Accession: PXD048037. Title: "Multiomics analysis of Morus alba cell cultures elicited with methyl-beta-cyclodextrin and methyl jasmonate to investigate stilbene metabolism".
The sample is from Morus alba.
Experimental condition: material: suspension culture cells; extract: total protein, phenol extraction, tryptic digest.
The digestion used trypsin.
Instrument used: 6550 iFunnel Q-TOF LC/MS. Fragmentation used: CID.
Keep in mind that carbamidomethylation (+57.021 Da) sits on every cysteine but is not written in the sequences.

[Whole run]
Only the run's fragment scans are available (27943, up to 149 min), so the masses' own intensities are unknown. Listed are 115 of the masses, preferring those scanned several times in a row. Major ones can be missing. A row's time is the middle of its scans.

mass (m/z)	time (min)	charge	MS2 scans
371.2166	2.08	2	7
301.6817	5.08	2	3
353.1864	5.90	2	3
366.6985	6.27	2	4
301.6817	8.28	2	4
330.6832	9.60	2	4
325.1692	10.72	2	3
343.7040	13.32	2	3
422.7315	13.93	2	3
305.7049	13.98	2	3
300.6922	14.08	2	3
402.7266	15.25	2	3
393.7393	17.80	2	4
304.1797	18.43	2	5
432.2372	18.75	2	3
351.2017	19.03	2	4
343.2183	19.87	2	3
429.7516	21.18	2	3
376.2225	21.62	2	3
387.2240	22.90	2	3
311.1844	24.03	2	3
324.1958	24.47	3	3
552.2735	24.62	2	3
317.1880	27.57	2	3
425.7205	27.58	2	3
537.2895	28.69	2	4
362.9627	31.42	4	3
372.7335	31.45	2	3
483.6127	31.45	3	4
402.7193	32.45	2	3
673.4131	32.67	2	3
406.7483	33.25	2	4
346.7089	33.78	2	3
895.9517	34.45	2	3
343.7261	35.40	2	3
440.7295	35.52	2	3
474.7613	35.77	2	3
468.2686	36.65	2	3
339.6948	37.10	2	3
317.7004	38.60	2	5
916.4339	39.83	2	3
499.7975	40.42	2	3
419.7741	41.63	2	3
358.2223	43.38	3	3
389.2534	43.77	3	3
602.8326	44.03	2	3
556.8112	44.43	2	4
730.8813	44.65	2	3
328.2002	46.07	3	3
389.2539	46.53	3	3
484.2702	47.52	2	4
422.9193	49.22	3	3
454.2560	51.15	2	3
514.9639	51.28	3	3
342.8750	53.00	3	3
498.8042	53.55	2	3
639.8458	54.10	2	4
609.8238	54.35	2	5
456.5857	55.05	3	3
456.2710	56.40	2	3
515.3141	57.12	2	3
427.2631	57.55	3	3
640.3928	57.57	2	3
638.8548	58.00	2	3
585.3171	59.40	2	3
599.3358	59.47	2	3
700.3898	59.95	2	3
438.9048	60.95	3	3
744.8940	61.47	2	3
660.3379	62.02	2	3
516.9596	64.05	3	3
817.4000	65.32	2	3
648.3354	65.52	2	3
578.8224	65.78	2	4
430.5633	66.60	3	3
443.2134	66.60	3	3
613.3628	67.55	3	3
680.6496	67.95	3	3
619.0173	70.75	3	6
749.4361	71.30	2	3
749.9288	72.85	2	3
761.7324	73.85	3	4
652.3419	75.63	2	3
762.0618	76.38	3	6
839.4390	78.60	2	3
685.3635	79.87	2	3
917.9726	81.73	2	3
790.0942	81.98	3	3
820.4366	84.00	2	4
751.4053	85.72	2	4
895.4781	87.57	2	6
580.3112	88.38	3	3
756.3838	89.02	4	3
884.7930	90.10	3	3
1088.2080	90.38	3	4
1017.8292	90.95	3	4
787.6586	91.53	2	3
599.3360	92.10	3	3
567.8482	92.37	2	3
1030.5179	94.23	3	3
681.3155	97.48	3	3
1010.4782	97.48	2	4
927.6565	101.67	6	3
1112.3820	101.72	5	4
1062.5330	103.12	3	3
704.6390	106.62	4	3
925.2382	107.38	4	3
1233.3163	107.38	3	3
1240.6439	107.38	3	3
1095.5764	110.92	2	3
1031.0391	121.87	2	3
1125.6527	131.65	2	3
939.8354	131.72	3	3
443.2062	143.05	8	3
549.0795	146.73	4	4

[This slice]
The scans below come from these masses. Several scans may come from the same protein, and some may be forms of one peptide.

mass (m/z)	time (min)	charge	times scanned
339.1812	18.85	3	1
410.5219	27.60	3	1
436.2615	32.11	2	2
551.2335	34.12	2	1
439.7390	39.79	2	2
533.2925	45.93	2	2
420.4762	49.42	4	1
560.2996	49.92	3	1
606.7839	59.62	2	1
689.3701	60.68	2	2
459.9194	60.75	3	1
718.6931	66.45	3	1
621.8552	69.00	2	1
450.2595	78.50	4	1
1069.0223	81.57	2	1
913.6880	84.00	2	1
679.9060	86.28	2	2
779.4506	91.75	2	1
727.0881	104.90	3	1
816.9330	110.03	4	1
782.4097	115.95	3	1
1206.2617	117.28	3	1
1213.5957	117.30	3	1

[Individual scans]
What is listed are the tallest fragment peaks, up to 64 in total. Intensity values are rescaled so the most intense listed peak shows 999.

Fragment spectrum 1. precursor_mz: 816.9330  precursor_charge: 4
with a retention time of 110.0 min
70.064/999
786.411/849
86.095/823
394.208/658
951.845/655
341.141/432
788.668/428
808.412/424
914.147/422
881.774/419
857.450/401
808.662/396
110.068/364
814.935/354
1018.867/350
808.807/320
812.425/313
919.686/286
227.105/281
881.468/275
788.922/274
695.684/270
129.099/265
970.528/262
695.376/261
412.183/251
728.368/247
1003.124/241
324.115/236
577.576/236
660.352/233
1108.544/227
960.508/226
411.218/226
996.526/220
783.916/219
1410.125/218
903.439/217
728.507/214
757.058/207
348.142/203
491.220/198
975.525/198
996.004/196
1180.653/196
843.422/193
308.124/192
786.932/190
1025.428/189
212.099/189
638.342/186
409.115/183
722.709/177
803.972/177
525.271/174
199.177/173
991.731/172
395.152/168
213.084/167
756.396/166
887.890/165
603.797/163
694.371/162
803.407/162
ID: none found

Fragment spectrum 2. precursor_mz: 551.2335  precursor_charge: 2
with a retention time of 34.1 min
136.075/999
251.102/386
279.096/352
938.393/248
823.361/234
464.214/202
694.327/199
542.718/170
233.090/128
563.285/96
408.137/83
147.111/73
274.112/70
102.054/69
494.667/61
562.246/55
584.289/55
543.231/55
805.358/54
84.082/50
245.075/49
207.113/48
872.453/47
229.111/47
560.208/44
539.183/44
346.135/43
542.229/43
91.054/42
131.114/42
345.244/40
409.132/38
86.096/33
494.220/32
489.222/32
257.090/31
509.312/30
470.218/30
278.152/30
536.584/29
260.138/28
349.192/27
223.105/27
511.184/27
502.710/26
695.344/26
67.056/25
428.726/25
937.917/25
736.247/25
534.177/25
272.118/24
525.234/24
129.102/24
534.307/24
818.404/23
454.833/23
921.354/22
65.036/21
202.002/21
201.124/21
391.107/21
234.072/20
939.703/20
ID: YDEMVDAMK
Assignment confidence: near certain
Protein: 14-3-3-like protein D (L484_004812, W9RKB8, Morus notabilis)
Fragment matches:
m/z 147.111: y(1) +K
m/z 278.152: y(2) +M
m/z 349.192: y(3) +A
m/z 464.214: y(4) +D
m/z 563.285: y(5) +V
m/z 694.327: y(6) +M
m/z 823.361: y(7) +E
m/z 938.393: y(8) +D
m/z 279.096: b(2) +YD
m/z 408.137: b(3) +E
m/z 539.183: b(4) +M
m/z 129.102: y(1)-H2O
m/z 805.358: y(7)-H2O
m/z 921.354: y(8)-NH3
m/z 251.102: a(2)
m/z 511.184: a(4)
m/z 542.229: precursor-H2O 2+
m/z 542.718: precursor-NH3 2+
m/z 245.075: int(DE)
m/z 84.082: imm(K-NH3)
m/z 102.054: imm(E)
m/z 136.075: imm(Y)

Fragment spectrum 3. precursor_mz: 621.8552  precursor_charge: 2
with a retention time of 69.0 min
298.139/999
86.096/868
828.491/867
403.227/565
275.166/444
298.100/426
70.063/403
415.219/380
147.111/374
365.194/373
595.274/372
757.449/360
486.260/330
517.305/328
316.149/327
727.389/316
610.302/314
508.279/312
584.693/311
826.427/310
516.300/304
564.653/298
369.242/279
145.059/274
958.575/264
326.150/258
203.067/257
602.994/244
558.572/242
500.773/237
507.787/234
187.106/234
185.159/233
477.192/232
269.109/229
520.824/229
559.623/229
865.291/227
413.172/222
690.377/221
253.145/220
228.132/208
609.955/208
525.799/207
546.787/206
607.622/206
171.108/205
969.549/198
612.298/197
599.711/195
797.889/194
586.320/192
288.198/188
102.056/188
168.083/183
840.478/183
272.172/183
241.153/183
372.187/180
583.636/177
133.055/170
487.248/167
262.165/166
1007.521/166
ID: DSLVAQILQQK
Assignment confidence: near certain
Protein: U3 small nucleolar RNA-interacting protein 2 (L484_026018, W9R7L4, Morus notabilis)
Fragment matches:
m/z 147.111: y(1) +K
m/z 275.166: y(2) +Q
m/z 403.227: y(3) +Q
m/z 757.449: y(6) +QIL
m/z 828.491: y(7) +A
m/z 520.824: y(9) 2+ +LV
m/z 203.067: b(2) +DS
m/z 316.149: b(3) +L
m/z 415.219: b(4) +V
m/z 486.260: b(5) +A
m/z 727.389: b(7) +QI
m/z 840.478: b(8) +L
m/z 298.139: b(3)-H2O
m/z 86.096: imm(L/I)

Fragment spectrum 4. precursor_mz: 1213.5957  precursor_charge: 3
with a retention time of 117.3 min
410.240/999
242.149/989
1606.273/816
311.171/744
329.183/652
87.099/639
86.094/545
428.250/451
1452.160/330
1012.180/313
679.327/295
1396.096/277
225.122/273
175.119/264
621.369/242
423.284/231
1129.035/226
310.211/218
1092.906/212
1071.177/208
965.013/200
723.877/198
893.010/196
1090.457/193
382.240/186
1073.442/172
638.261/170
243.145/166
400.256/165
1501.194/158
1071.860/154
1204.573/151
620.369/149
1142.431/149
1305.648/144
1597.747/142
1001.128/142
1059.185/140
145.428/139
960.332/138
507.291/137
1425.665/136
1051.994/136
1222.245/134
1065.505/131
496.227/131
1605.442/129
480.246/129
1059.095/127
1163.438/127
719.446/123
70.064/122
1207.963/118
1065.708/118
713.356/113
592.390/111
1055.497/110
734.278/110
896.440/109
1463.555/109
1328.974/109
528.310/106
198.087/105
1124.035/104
ID: IQSVPLVIGQFMEMVDQNNGIVGSTTGSNYYVR plus a sodium ion in place of a proton (+21.982 Da), site not determined
Assignment confidence: toss-up
Protein: 26S protease regulatory subunit 6B-like protein (L484_018812, W9R6T4, Morus notabilis), if the peptide is right
Fragment matches:
m/z 175.119: y(1) +R
m/z 1204.573: y(11)
m/z 1501.194: y(27) 2+
m/z 1606.273: y(29) 2+ +PL
m/z 242.149: b(2) +IQ
m/z 329.183: b(3) +S
m/z 428.250: b(4) +V
m/z 1597.747: y(29)-NH3 2+
m/z 225.122: b(2)-NH3
m/z 311.171: b(3)-H2O
m/z 410.240: b(4)-H2O
m/z 507.291: b(5)-H2O
m/z 620.369: b(6)-H2O
m/z 621.369: b(6)-NH3
m/z 719.446: b(7)-H2O
m/z 400.256: a(4)
m/z 310.211: int(VPL)
m/z 70.064: imm(P)
m/z 86.094: imm(L/I)

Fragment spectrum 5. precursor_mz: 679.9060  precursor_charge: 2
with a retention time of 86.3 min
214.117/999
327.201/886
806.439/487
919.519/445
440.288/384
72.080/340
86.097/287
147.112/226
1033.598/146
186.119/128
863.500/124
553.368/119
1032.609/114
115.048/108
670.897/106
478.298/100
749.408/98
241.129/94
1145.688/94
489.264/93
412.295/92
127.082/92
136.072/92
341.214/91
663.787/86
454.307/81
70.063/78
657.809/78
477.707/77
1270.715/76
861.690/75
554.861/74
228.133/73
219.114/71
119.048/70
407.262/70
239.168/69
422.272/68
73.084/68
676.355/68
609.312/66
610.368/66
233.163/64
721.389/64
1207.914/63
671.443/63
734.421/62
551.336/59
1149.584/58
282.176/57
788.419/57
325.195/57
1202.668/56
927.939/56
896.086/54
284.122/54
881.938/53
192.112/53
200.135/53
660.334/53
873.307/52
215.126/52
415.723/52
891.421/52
ID: no reliable match

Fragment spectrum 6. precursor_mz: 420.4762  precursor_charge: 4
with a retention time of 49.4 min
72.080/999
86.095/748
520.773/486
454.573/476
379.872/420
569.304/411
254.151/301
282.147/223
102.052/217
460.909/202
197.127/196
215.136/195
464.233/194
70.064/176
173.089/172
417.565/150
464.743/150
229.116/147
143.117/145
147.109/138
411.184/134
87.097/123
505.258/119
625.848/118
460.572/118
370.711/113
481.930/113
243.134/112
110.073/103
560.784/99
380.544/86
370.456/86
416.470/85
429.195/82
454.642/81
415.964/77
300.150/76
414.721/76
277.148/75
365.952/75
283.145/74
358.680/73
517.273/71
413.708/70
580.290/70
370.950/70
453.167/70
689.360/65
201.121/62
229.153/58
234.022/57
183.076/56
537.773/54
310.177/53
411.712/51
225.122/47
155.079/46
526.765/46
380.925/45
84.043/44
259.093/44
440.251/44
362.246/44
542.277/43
ID: EAVELPLTHHELYK
Assignment confidence: near certain
Protein: 26S protease regulatory subunit 6B-like protein (L484_018812, W9R6T4, Morus notabilis)
Fragment matches:
m/z 147.109: y(1) +K
m/z 310.177: y(2) +Y
m/z 689.360: y(5) +HEL
m/z 413.708: y(6) 2+ +H
m/z 464.233: y(7) 2+ +T
m/z 520.773: y(8) 2+ +L
m/z 569.304: y(9) 2+ +P
m/z 379.872: y(9) 3+
m/z 625.848: y(10) 2+ +L
m/z 417.565: y(10) 3+
m/z 460.572: y(11) 3+ +E
m/z 370.456: y(12) 4+ +V
m/z 517.273: y(13) 3+ +A
m/z 300.150: b(3) +EAV
m/z 429.195: b(4) +E
m/z 542.277: b(5) +L
m/z 560.784: y(9)-NH3 2+
m/z 183.076: b(2)-H2O
m/z 282.147: b(3)-H2O
m/z 411.184: b(4)-H2O
m/z 173.089: a(2)
m/z 415.964: precursor-H2O 4+
m/z 197.127: int(LT-H2O)
m/z 201.121: int(VE-CO)
m/z 215.136: int(LT)
m/z 225.122: int(EL-H2O)
m/z 229.116: int(VE)
m/z 243.134: int(EL)
m/z 70.064: imm(P)
m/z 72.080: imm(V)
m/z 84.043: imm(E-H2O)
m/z 86.095: imm(L/I)
m/z 110.073: imm(H)
m/z 87.097: imm(L/I) isotope
m/z 370.711: y(12) 4+ isotope

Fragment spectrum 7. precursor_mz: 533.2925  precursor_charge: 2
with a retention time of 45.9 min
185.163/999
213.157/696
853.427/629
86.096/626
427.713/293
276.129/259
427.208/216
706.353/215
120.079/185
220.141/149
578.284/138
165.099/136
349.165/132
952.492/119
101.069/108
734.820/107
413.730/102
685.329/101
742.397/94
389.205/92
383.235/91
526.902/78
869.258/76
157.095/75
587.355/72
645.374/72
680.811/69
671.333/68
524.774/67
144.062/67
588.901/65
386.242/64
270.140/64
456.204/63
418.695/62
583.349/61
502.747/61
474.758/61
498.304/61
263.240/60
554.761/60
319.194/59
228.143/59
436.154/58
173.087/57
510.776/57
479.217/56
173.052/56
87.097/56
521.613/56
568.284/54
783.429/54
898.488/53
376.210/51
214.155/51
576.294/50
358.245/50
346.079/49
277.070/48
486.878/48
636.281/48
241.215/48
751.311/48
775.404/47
ID: LVFQVCTAK
Assignment confidence: very likely
Protein: 26S protease regulatory subunit 6B-like protein (L484_018812, W9R6T4, Morus notabilis)
Fragment matches:
m/z 319.194: y(3) +TAK
m/z 706.353: y(6) +QVC
m/z 853.427: y(7) +F
m/z 427.208: y(7) 2+
m/z 952.492: y(8) +V
m/z 213.157: b(2) +LV
m/z 587.355: b(5) +FQV
m/z 418.695: y(7)-NH3 2+
m/z 185.163: a(2)
m/z 524.774: precursor-NH3 2+
m/z 86.096: imm(L/I)
m/z 101.069: imm(Q)
m/z 120.079: imm(F)

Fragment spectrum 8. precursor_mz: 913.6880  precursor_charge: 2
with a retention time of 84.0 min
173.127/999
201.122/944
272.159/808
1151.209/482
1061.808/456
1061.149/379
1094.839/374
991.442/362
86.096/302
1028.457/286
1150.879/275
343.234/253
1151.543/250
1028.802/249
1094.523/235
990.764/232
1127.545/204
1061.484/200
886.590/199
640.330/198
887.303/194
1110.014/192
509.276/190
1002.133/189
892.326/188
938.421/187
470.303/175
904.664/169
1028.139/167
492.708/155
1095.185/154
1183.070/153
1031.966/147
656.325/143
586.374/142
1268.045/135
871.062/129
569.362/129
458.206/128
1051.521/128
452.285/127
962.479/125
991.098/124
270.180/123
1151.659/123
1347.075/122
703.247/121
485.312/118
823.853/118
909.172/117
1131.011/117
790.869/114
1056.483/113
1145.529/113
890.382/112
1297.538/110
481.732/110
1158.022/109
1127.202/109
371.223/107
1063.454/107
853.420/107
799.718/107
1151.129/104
ID: unknown

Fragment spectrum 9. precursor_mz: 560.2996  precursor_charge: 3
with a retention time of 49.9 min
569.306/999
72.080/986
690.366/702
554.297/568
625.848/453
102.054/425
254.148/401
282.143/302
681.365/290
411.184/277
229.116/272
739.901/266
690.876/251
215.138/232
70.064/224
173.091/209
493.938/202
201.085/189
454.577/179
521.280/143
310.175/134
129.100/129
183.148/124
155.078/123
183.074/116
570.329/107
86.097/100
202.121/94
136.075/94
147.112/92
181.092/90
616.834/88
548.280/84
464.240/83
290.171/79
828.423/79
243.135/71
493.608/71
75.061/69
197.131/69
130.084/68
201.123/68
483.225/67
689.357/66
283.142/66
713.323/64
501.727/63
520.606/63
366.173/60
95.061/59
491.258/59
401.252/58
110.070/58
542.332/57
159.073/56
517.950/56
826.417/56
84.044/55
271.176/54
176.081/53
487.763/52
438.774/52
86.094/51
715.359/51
Same neutral mass as scan 6, at another charge. The peaks in common include scan 6's y(1), y(2), y(5), y(7) 2+, y(9) 2+ and y(10) 2+.
ID: EAVELPLTHHELYK
Assignment confidence: near certain
Protein: 26S protease regulatory subunit 6B-like protein (L484_018812, W9R6T4, Morus notabilis)
Fragment matches:
m/z 147.112: y(1) +K
m/z 310.175: y(2) +Y
m/z 689.357: y(5) +HEL
m/z 826.417: y(6) +H
m/z 464.240: y(7) 2+ +T
m/z 569.306: y(9) 2+ +PL
m/z 625.848: y(10) 2+ +L
m/z 690.366: y(11) 2+ +E
m/z 739.901: y(12) 2+ +V
m/z 201.085: b(2) +EA
m/z 616.834: y(10)-H2O 2+
m/z 681.365: y(11)-H2O 2+
m/z 183.074: b(2)-H2O
m/z 282.143: b(3)-H2O
m/z 411.184: b(4)-H2O
m/z 102.054: a(1)
m/z 173.091: a(2)
m/z 554.297: precursor-H2O 3+
m/z 201.123: int(VE-CO)
m/z 215.138: int(LT)
m/z 229.116: int(VE)
m/z 243.135: int(EL)
m/z 70.064: imm(P)
m/z 72.080: imm(V)
m/z 84.044: imm(E-H2O)
m/z 86.097: imm(L/I)
m/z 110.070: imm(H)
m/z 136.075: imm(Y)

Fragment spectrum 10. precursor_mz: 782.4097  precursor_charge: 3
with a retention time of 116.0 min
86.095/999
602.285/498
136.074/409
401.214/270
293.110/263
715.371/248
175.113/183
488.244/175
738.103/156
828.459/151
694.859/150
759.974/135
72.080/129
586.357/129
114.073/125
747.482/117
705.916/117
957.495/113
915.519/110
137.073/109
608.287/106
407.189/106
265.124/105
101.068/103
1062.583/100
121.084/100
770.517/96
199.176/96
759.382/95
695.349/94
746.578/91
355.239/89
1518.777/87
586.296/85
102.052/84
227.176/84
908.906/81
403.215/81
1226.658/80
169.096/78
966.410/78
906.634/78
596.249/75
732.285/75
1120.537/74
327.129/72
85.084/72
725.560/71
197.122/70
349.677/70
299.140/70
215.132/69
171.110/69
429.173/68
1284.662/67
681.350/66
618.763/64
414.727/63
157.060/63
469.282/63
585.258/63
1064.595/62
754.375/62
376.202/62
ID: LGLALNFSVFYYEILNSPER
Assignment confidence: near certain
Protein: 14-3-3-like protein D (L484_004812, W9RKB8, Morus notabilis)
Fragment matches:
m/z 401.214: y(3) +PER
m/z 488.244: y(4) +S
m/z 602.285: y(5) +N
m/z 715.371: y(6) +L
m/z 828.459: y(7) +I
m/z 414.727: y(7) 2+
m/z 957.495: y(8) +E
m/z 1120.537: y(9) +Y
m/z 171.110: b(2) +LG
m/z 355.239: b(4) +LA
m/z 915.519: b(9)
m/z 1062.583: b(10) +F
m/z 585.258: y(5)-NH3
m/z 349.677: y(6)-NH3 2+
m/z 227.176: int(IL)
m/z 293.110: int(YE)
m/z 72.080: imm(V)
m/z 86.095: imm(L/I)
m/z 136.074: imm(Y)

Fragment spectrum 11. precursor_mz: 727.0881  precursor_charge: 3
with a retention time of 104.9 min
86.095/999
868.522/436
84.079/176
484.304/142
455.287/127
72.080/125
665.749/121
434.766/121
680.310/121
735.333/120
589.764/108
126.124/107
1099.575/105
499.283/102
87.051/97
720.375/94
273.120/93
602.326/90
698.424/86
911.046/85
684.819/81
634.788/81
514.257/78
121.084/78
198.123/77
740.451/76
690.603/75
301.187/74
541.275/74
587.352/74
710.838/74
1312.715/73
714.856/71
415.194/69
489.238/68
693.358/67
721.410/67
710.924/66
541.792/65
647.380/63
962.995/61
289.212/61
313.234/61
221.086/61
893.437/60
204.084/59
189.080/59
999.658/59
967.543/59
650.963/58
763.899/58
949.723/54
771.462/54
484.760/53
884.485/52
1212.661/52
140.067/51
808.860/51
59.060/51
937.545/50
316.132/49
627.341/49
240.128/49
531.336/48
ID: IPAGFLEGVTNIVPALGGVNLK
Assignment confidence: very likely
Protein: Uncharacterized protein (L484_021726, W9S4C3, Morus notabilis)
Fragment matches:
m/z 587.352: y(6)
m/z 868.522: y(9) +PAL
m/z 434.766: y(9) 2+
m/z 484.304: y(10) 2+ +V
m/z 884.485: b(9)
m/z 1099.575: b(11) +TN
m/z 1212.661: b(12) +I
m/z 721.410: precursor-NH3 3+
m/z 72.080: imm(V)
m/z 86.095: imm(L/I)

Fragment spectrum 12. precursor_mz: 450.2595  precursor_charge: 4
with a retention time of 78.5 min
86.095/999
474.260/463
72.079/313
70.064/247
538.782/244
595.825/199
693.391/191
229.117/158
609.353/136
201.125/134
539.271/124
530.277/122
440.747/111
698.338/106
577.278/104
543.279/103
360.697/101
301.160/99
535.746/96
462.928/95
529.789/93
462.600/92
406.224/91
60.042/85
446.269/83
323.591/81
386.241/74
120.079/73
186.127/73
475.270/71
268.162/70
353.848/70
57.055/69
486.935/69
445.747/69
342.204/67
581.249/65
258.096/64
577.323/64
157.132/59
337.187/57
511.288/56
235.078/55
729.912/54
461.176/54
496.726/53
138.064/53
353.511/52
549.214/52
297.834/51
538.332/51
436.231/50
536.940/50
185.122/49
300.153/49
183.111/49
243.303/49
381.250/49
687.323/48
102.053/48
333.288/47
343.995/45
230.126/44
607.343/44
ID: IDIAPVIEGAVHHIASR
Assignment confidence: very likely
Protein: Actin-related protein 7 (L484_020682, W9QLS0, Morus notabilis)
Fragment matches:
m/z 446.269: y(4)
m/z 360.697: y(6) 2+ +HH
m/z 445.747: y(8) 2+ +AV
m/z 474.260: y(9) 2+ +G
m/z 538.782: y(10) 2+ +E
m/z 693.391: y(13) 2+ +PVI
m/z 462.600: y(13) 3+
m/z 229.117: b(2) +ID
m/z 342.204: b(3) +I
m/z 609.353: b(6) +APV
m/z 530.277: y(10)-NH3 2+
m/z 201.125: a(2)
m/z 268.162: int(APV)
m/z 300.153: int(DIA)
m/z 381.250: int(IAPV)
m/z 70.064: imm(P)
m/z 72.079: imm(V)
m/z 86.095: imm(L/I)

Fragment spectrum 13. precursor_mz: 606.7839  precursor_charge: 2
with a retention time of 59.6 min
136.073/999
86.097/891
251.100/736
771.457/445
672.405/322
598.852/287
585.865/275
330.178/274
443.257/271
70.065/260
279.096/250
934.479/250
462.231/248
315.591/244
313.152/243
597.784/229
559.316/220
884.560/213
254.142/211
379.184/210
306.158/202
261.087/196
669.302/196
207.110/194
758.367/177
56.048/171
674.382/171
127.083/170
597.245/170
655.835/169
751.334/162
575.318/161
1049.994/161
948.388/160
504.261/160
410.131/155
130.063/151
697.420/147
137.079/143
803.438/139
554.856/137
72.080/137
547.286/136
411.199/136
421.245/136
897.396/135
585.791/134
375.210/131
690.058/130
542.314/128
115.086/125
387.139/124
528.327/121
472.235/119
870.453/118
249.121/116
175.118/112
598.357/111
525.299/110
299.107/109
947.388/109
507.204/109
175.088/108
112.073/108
ID: DYMEVLSPMK
Assignment confidence: near certain
Protein: Actin-related protein 4 (L484_003014, W9QX87, Morus notabilis)
Fragment matches:
m/z 375.210: y(3) +PMK
m/z 462.231: y(4) +S
m/z 575.318: y(5) +L
m/z 674.382: y(6) +V
m/z 803.438: y(7) +E
m/z 934.479: y(8) +M
m/z 279.096: b(2) +DY
m/z 410.131: b(3) +M
m/z 751.334: b(6) +EVL
m/z 261.087: b(2)-H2O
m/z 251.100: a(2)
m/z 597.784: precursor-H2O 2+
m/z 70.065: imm(P)
m/z 72.080: imm(V)
m/z 86.097: imm(L/I)
m/z 136.073: imm(Y)

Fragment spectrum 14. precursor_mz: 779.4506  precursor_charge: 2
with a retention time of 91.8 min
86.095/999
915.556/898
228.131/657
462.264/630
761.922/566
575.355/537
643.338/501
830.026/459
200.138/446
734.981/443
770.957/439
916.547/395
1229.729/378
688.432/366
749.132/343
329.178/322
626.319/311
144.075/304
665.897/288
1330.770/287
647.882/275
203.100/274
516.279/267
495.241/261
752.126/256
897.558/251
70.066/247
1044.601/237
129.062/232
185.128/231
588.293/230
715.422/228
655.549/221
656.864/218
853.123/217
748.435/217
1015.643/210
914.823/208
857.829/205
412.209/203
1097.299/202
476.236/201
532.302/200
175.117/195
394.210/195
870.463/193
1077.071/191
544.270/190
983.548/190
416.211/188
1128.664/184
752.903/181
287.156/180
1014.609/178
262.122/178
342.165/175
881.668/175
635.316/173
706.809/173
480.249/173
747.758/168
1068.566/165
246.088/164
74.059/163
ID: NLTTNVQVILSSLR
Assignment confidence: near certain
Protein: La-related protein 1B (L484_016028, W9RMM6, Morus notabilis)
Fragment matches:
m/z 175.117: y(1) +R
m/z 462.264: y(4) +SSL
m/z 575.355: y(5) +L
m/z 688.432: y(6) +I
m/z 915.556: y(8) +QV
m/z 1014.609: y(9) +V
m/z 1128.664: y(10) +N
m/z 1229.729: y(11) +T
m/z 1330.770: y(12) +T
m/z 665.897: y(12) 2+
m/z 228.131: b(2) +NL
m/z 329.178: b(3) +T
m/z 544.270: b(5) +TN
m/z 643.338: b(6) +V
m/z 870.463: b(8) +QV
m/z 983.548: b(9) +I
m/z 897.558: y(8)-H2O
m/z 412.209: b(4)-H2O
m/z 626.319: b(6)-NH3
m/z 200.138: a(2)
m/z 516.279: a(5)
m/z 203.100: int(TT)
m/z 416.211: int(TTNV)
m/z 74.059: imm(T)
m/z 86.095: imm(L/I)

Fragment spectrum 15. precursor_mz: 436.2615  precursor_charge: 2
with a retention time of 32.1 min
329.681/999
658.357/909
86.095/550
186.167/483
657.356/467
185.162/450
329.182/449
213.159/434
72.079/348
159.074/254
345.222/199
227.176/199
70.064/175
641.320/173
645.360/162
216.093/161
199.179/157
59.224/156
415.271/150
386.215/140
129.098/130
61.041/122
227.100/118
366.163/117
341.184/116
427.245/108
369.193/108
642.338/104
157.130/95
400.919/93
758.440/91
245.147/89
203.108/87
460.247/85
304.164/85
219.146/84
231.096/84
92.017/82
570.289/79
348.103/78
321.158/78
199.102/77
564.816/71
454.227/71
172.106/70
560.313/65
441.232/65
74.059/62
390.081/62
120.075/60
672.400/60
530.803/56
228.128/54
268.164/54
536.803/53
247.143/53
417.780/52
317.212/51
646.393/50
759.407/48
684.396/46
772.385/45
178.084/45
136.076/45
ID: LLAQELGK
Assignment confidence: likely
Protein: Actin-related protein 7 (L484_020682, W9QLS0, Morus notabilis), if the peptide is right
Fragment matches:
m/z 317.212: y(3) +LGK
m/z 645.360: y(6) +AQE
m/z 758.440: y(7) +L
m/z 227.176: b(2) +LL
m/z 199.179: a(2)
m/z 86.095: imm(L/I)

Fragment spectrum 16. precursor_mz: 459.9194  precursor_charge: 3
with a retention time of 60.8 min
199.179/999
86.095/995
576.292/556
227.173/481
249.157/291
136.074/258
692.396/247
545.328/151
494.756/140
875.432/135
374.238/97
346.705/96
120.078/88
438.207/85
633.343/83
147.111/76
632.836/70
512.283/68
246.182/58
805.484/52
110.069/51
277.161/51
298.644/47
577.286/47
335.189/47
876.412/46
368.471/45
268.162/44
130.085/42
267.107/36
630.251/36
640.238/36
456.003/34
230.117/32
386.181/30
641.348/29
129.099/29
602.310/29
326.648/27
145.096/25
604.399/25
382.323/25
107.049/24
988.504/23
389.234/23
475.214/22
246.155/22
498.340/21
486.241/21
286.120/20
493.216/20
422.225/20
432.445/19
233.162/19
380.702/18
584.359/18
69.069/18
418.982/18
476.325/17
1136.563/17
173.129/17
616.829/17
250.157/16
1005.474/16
ID: LLYLDTFHEVK
Assignment confidence: near certain
Protein: GBF-interacting protein 1 N-terminal domain-containing protein (L484_014864, W9S203, Morus notabilis)
Fragment matches:
m/z 147.111: y(1) +K
m/z 246.182: y(2) +V
m/z 512.283: y(4) +HE
m/z 380.702: y(6) 2+ +TF
m/z 875.432: y(7) +D
m/z 988.504: y(8) +L
m/z 494.756: y(8) 2+
m/z 576.292: y(9) 2+ +Y
m/z 632.836: y(10) 2+ +L
m/z 422.225: y(10) 3+
m/z 227.173: b(2) +LL
m/z 130.085: y(1)-NH3
m/z 641.348: y(5)-H2O
m/z 486.241: y(8)-NH3 2+
m/z 199.179: a(2)
m/z 267.107: int(HE)
m/z 386.181: int(TFH)
m/z 86.095: imm(L/I)
m/z 110.069: imm(H)
m/z 120.078: imm(F)
m/z 136.074: imm(Y)
m/z 633.343: y(10) 2+ isotope

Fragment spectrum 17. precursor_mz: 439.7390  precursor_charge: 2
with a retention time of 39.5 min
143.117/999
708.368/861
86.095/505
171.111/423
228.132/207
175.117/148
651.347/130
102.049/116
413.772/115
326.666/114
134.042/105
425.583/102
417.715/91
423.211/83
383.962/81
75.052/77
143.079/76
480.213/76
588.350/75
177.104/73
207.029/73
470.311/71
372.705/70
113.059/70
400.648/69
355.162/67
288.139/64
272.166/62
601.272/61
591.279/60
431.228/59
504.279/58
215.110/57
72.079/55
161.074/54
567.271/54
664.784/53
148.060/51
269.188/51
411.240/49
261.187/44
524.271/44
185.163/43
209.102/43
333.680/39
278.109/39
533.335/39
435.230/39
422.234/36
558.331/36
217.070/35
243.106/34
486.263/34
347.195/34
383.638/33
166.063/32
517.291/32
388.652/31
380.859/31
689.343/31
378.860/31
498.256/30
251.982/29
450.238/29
ID: GIGFETVR
Assignment confidence: very likely
Protein: (+)-neomenthol dehydrogenase (L484_012145, W9RHT5, Morus notabilis)
Fragment matches:
m/z 175.117: y(1) +R
m/z 504.279: y(4) +ETV
m/z 651.347: y(5) +F
m/z 708.368: y(6) +G
m/z 171.111: b(2) +GI
m/z 228.132: b(3) +G
m/z 486.263: y(4)-H2O
m/z 143.117: a(2)
m/z 431.228: precursor-NH3 2+
m/z 72.079: imm(V)
m/z 86.095: imm(L/I)

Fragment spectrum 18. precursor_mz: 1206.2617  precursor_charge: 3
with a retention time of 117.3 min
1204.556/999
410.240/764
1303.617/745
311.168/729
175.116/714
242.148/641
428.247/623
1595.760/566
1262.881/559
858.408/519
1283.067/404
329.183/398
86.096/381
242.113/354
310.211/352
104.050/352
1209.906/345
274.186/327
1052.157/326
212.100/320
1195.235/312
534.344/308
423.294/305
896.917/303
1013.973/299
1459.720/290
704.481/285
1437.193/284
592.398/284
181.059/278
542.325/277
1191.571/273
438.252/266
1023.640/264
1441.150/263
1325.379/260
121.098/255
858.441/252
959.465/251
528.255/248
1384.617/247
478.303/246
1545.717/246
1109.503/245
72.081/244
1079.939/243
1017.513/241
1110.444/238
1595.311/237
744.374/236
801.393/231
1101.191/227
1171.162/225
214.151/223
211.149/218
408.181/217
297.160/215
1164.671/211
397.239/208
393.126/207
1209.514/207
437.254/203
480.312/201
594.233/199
ID: IQSVPLVIGQFMEMVDQNNGIVGSTTGSNYYVR
Assignment confidence: very likely
Protein: 26S protease regulatory subunit 6B-like protein (L484_018812, W9R6T4, Morus notabilis)
Fragment matches:
m/z 175.116: y(1) +R
m/z 274.186: y(2) +V
m/z 437.254: y(3) +Y
m/z 801.393: y(6) +SNY
m/z 858.408: y(7) +G
m/z 959.465: y(8) +T
m/z 1204.556: y(11) +GST
m/z 1303.617: y(12) +V
m/z 242.148: b(2) +IQ
m/z 329.183: b(3) +S
m/z 428.247: b(4) +V
m/z 1013.973: y(19)-NH3 2+
m/z 1283.067: y(23)-NH3 2+
m/z 311.168: b(3)-H2O
m/z 410.240: b(4)-H2O
m/z 1164.671: b(11)-H2O
m/z 310.211: int(VPL)
m/z 423.294: int(PLVI)
m/z 72.081: imm(V)
m/z 86.096: imm(L/I)
m/z 104.050: imm(M)

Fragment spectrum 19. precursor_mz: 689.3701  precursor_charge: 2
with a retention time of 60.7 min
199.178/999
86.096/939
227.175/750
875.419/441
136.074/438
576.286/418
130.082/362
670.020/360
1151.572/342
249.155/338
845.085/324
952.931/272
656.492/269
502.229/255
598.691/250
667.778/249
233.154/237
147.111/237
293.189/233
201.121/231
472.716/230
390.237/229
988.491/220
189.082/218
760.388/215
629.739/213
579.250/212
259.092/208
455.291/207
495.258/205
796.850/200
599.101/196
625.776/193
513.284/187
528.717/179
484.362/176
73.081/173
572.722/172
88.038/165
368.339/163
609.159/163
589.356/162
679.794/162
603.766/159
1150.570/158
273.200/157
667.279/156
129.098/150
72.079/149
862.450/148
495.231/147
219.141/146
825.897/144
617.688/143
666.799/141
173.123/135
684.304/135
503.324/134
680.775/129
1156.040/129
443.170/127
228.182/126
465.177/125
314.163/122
The same neutral mass as scan 16, at another charge and at about the same time. Shared peaks include scan 16's b(2), y(1), y(7), y(8) and y(9) 2+.
ID: LLYLDTFHEVK
Assignment confidence: very likely
Protein: GBF-interacting protein 1 N-terminal domain-containing protein (L484_014864, W9S203, Morus notabilis)
Fragment matches:
m/z 147.111: y(1) +K
m/z 760.388: y(6)
m/z 875.419: y(7) +D
m/z 988.491: y(8) +L
m/z 1151.572: y(9) +Y
m/z 576.286: y(9) 2+
m/z 227.175: b(2) +LL
m/z 390.237: b(3) +Y
m/z 503.324: b(4) +L
m/z 495.258: y(4)-NH3
m/z 199.178: a(2)
m/z 72.079: imm(V)
m/z 86.096: imm(L/I)
m/z 88.038: imm(D)
m/z 136.074: imm(Y)

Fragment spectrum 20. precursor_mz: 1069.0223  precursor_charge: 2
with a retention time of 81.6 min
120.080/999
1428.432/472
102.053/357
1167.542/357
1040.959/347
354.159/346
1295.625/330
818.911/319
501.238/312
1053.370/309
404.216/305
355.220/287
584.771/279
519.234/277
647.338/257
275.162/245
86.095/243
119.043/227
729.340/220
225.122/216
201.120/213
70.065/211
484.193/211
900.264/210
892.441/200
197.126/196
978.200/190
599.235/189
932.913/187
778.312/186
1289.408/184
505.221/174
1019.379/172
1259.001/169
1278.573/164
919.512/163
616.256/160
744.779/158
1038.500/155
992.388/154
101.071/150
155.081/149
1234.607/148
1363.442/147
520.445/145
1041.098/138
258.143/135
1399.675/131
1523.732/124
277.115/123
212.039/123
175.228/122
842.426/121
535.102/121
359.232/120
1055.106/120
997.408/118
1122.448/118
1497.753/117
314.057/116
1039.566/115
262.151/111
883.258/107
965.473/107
ID: [Gln->pyro-Glu]-QLEFIDIQEEYVKDEQK
Assignment confidence: near certain
Protein: 26S protease regulatory subunit 6B-like protein (L484_018812, W9R6T4, Morus notabilis)
Fragment matches:
m/z 404.216: y(3) +EQK
m/z 519.234: y(4) +D
m/z 647.338: y(5) +K
m/z 1038.500: y(8) +EYV
m/z 1167.542: y(9) +E
m/z 1295.625: y(10) +Q
m/z 1523.732: y(12) +DI
m/z 818.911: y(13) 2+ +I
m/z 892.441: y(14) 2+ +F
m/z 225.122: b(2) +[Gln->pyro-Glu]-QL
m/z 501.238: b(4) +EF
m/z 729.340: b(6) +ID
m/z 842.426: b(7) +I
m/z 258.143: y(2)-NH3
m/z 1278.573: y(10)-NH3
m/z 197.126: a(2)
m/z 86.095: imm(L/I)
m/z 101.071: imm(Q)
m/z 120.080: imm(F)

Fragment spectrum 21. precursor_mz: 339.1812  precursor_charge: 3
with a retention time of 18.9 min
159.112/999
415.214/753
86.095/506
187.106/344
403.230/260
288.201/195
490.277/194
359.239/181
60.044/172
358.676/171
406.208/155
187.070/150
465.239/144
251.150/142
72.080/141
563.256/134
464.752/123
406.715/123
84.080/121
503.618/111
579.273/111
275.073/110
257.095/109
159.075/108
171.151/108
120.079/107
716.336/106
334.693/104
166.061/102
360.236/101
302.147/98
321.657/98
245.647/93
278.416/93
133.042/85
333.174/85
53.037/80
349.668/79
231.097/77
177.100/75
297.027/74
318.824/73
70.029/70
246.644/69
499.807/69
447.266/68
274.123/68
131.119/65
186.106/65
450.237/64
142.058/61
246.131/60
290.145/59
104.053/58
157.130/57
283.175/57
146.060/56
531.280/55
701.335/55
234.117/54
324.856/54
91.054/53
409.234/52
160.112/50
ID: SVLHTEMAK
Assignment confidence: likely
Protein: RNA-binding protein with multiple splicing 2 (L484_004984, W9SH25, Morus notabilis), if the peptide is right
Fragment matches:
m/z 579.273: y(5)
m/z 290.145: y(5) 2+
m/z 716.336: y(6) +H
m/z 358.676: y(6) 2+
m/z 415.214: y(7) 2+ +L
m/z 464.752: y(8) 2+ +V
m/z 187.106: b(2) +SV
m/z 349.668: y(6)-H2O 2+
m/z 406.208: y(7)-H2O 2+
m/z 60.044: a(1)
m/z 159.112: a(2)
m/z 333.174: precursor-H2O 3+
m/z 231.097: int(TE)
m/z 251.150: int(LH)
m/z 72.080: imm(V)
m/z 84.080: imm(K-NH3)
m/z 86.095: imm(L/I)
m/z 104.053: imm(M)

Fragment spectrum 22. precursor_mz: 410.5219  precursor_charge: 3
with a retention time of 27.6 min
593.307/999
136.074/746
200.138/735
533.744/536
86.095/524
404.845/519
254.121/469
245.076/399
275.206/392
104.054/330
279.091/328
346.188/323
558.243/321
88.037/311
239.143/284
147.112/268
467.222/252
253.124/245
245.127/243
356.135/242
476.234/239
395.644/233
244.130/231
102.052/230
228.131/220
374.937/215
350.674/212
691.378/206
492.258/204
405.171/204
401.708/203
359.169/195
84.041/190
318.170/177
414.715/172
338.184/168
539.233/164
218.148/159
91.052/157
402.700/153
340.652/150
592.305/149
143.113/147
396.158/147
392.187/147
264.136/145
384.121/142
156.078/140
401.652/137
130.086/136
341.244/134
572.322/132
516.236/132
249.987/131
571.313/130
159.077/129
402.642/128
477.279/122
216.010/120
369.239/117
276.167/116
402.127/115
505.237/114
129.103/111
Against scan 2, this peptide measures about 128.09 Da heavier. The peaks in common include that scan's b(2) and y(1). Shifted by that mass: that scan's y(3) to 477.279 (y(4) here), y(4) to 592.305 (y(5) here), y(5) to 691.378 (y(6) here).
ID: YDEMVDAMKK
Assignment confidence: near certain
Protein: 14-3-3-like protein D (L484_004812, W9RKB8, Morus notabilis)
Fragment matches:
m/z 147.112: y(1) +K
m/z 275.206: y(2) +K
m/z 477.279: y(4) +AM
m/z 239.143: y(4) 2+
m/z 592.305: y(5) +D
m/z 691.378: y(6) +V
m/z 346.188: y(6) 2+
m/z 476.234: y(8) 2+ +EM
m/z 533.744: y(9) 2+ +D
m/z 279.091: b(2) +YD
m/z 130.086: y(1)-NH3
m/z 402.700: y(7)-H2O 2+
m/z 467.222: y(8)-H2O 2+
m/z 404.845: precursor-NH3 3+
m/z 88.037: imm(D)
m/z 104.054: imm(M)
m/z 136.074: imm(Y)

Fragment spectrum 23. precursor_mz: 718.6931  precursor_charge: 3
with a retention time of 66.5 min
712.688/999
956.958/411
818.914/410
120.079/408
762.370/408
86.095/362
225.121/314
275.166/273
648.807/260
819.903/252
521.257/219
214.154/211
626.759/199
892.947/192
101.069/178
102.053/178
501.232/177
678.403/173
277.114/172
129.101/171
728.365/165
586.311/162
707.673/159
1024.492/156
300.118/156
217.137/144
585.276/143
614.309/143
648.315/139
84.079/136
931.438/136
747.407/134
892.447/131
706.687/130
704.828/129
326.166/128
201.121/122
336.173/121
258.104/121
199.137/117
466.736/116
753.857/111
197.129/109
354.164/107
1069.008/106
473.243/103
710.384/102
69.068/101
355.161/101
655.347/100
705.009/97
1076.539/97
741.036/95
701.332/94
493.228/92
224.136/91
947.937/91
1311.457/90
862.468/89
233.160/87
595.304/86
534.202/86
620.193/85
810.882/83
ID: QLEFIDIQEEYVKDEQK
Assignment confidence: very likely
Protein: 26S protease regulatory subunit 6B-like protein (L484_018812, W9R6T4, Morus notabilis)
Fragment matches:
m/z 648.315: y(10) 2+
m/z 762.370: y(12) 2+ +DI
m/z 818.914: y(13) 2+ +I
m/z 892.447: y(14) 2+ +F
m/z 595.304: y(14) 3+
m/z 956.958: y(15) 2+ +E
m/z 129.101: y(1)-H2O
m/z 753.857: y(12)-NH3 2+
m/z 354.164: b(3)-NH3
m/z 501.232: b(4)-NH3
m/z 728.365: b(6)-H2O
m/z 101.069: a(1)
m/z 214.154: a(2)
m/z 712.688: precursor-H2O 3+
m/z 86.095: imm(L/I)
m/z 120.079: imm(F)
m/z 892.947: y(14) 2+ isotope

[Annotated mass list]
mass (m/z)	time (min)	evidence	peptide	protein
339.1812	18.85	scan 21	SVLHTEMAK (uncertain)	RNA-binding protein with multiple splicing 2 (W9SH25), if the peptide is right
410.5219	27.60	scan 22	YDEMVDAMKK	14-3-3-like protein D (W9RKB8)
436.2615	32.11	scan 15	LLAQELGK (uncertain)	Actin-related protein 7 (W9QLS0), if the peptide is right
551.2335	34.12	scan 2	YDEMVDAMK	14-3-3-like protein D (W9RKB8)
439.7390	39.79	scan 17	GIGFETVR	(+)-neomenthol dehydrogenase (W9RHT5)
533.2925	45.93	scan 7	LVFQVCTAK	26S protease regulatory subunit 6B-like protein (W9R6T4)
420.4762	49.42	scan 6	EAVELPLTHHELYK	26S protease regulatory subunit 6B-like protein (W9R6T4)
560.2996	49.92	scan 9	EAVELPLTHHELYK	26S protease regulatory subunit 6B-like protein (W9R6T4)
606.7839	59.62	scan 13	DYMEVLSPMK	Actin-related protein 4 (W9QX87)
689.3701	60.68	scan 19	LLYLDTFHEVK	GBF-interacting protein 1 N-terminal domain-containing protein (W9S203)
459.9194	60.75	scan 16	LLYLDTFHEVK	GBF-interacting protein 1 N-terminal domain-containing protein (W9S203)
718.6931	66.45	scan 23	QLEFIDIQEEYVKDEQK	26S protease regulatory subunit 6B-like protein (W9R6T4)
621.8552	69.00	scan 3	DSLVAQILQQK	U3 small nucleolar RNA-interacting protein 2 (W9R7L4)
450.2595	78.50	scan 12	IDIAPVIEGAVHHIASR	Actin-related protein 7 (W9QLS0)
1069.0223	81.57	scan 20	[Gln->pyro-Glu]-QLEFIDIQEEYVKDEQK	26S protease regulatory subunit 6B-like protein (W9R6T4)
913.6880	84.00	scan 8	unlabelled	-
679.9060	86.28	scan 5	unlabelled	-
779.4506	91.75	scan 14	NLTTNVQVILSSLR	La-related protein 1B (W9RMM6)
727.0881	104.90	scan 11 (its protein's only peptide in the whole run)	IPAGFLEGVTNIVPALGGVNLK	Uncharacterized protein (W9S4C3) (rests on one peptide)
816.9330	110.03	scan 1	unlabelled	-
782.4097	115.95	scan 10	LGLALNFSVFYYEILNSPER	14-3-3-like protein D (W9RKB8)
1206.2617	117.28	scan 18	IQSVPLVIGQFMEMVDQNNGIVGSTTGSNYYVR	26S protease regulatory subunit 6B-like protein (W9R6T4)
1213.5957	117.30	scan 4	IQSVPLVIGQFMEMVDQNNGIVGSTTGSNYYVR plus a sodium ion in place of a proton (+21.982 Da), site not determined (only a guess)	26S protease regulatory subunit 6B-like protein (W9R6T4), if the peptide is right

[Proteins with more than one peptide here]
- Scans 2, 10 and 22: 3 peptides of 14-3-3-like protein D (L484_004812, W9RKB8, Morus notabilis). These scans cover residues 21-30 and 172-191 of its 644 residues.
- Scans 6, 7, 9, 18, 20 and 23: 4 peptides of 26S protease regulatory subunit 6B-like protein (L484_018812, W9R6T4, Morus notabilis). These scans cover residues 52-68, 84-116, 181-194 and 345-353 of its 397 residues. Scan 4 may belong here too.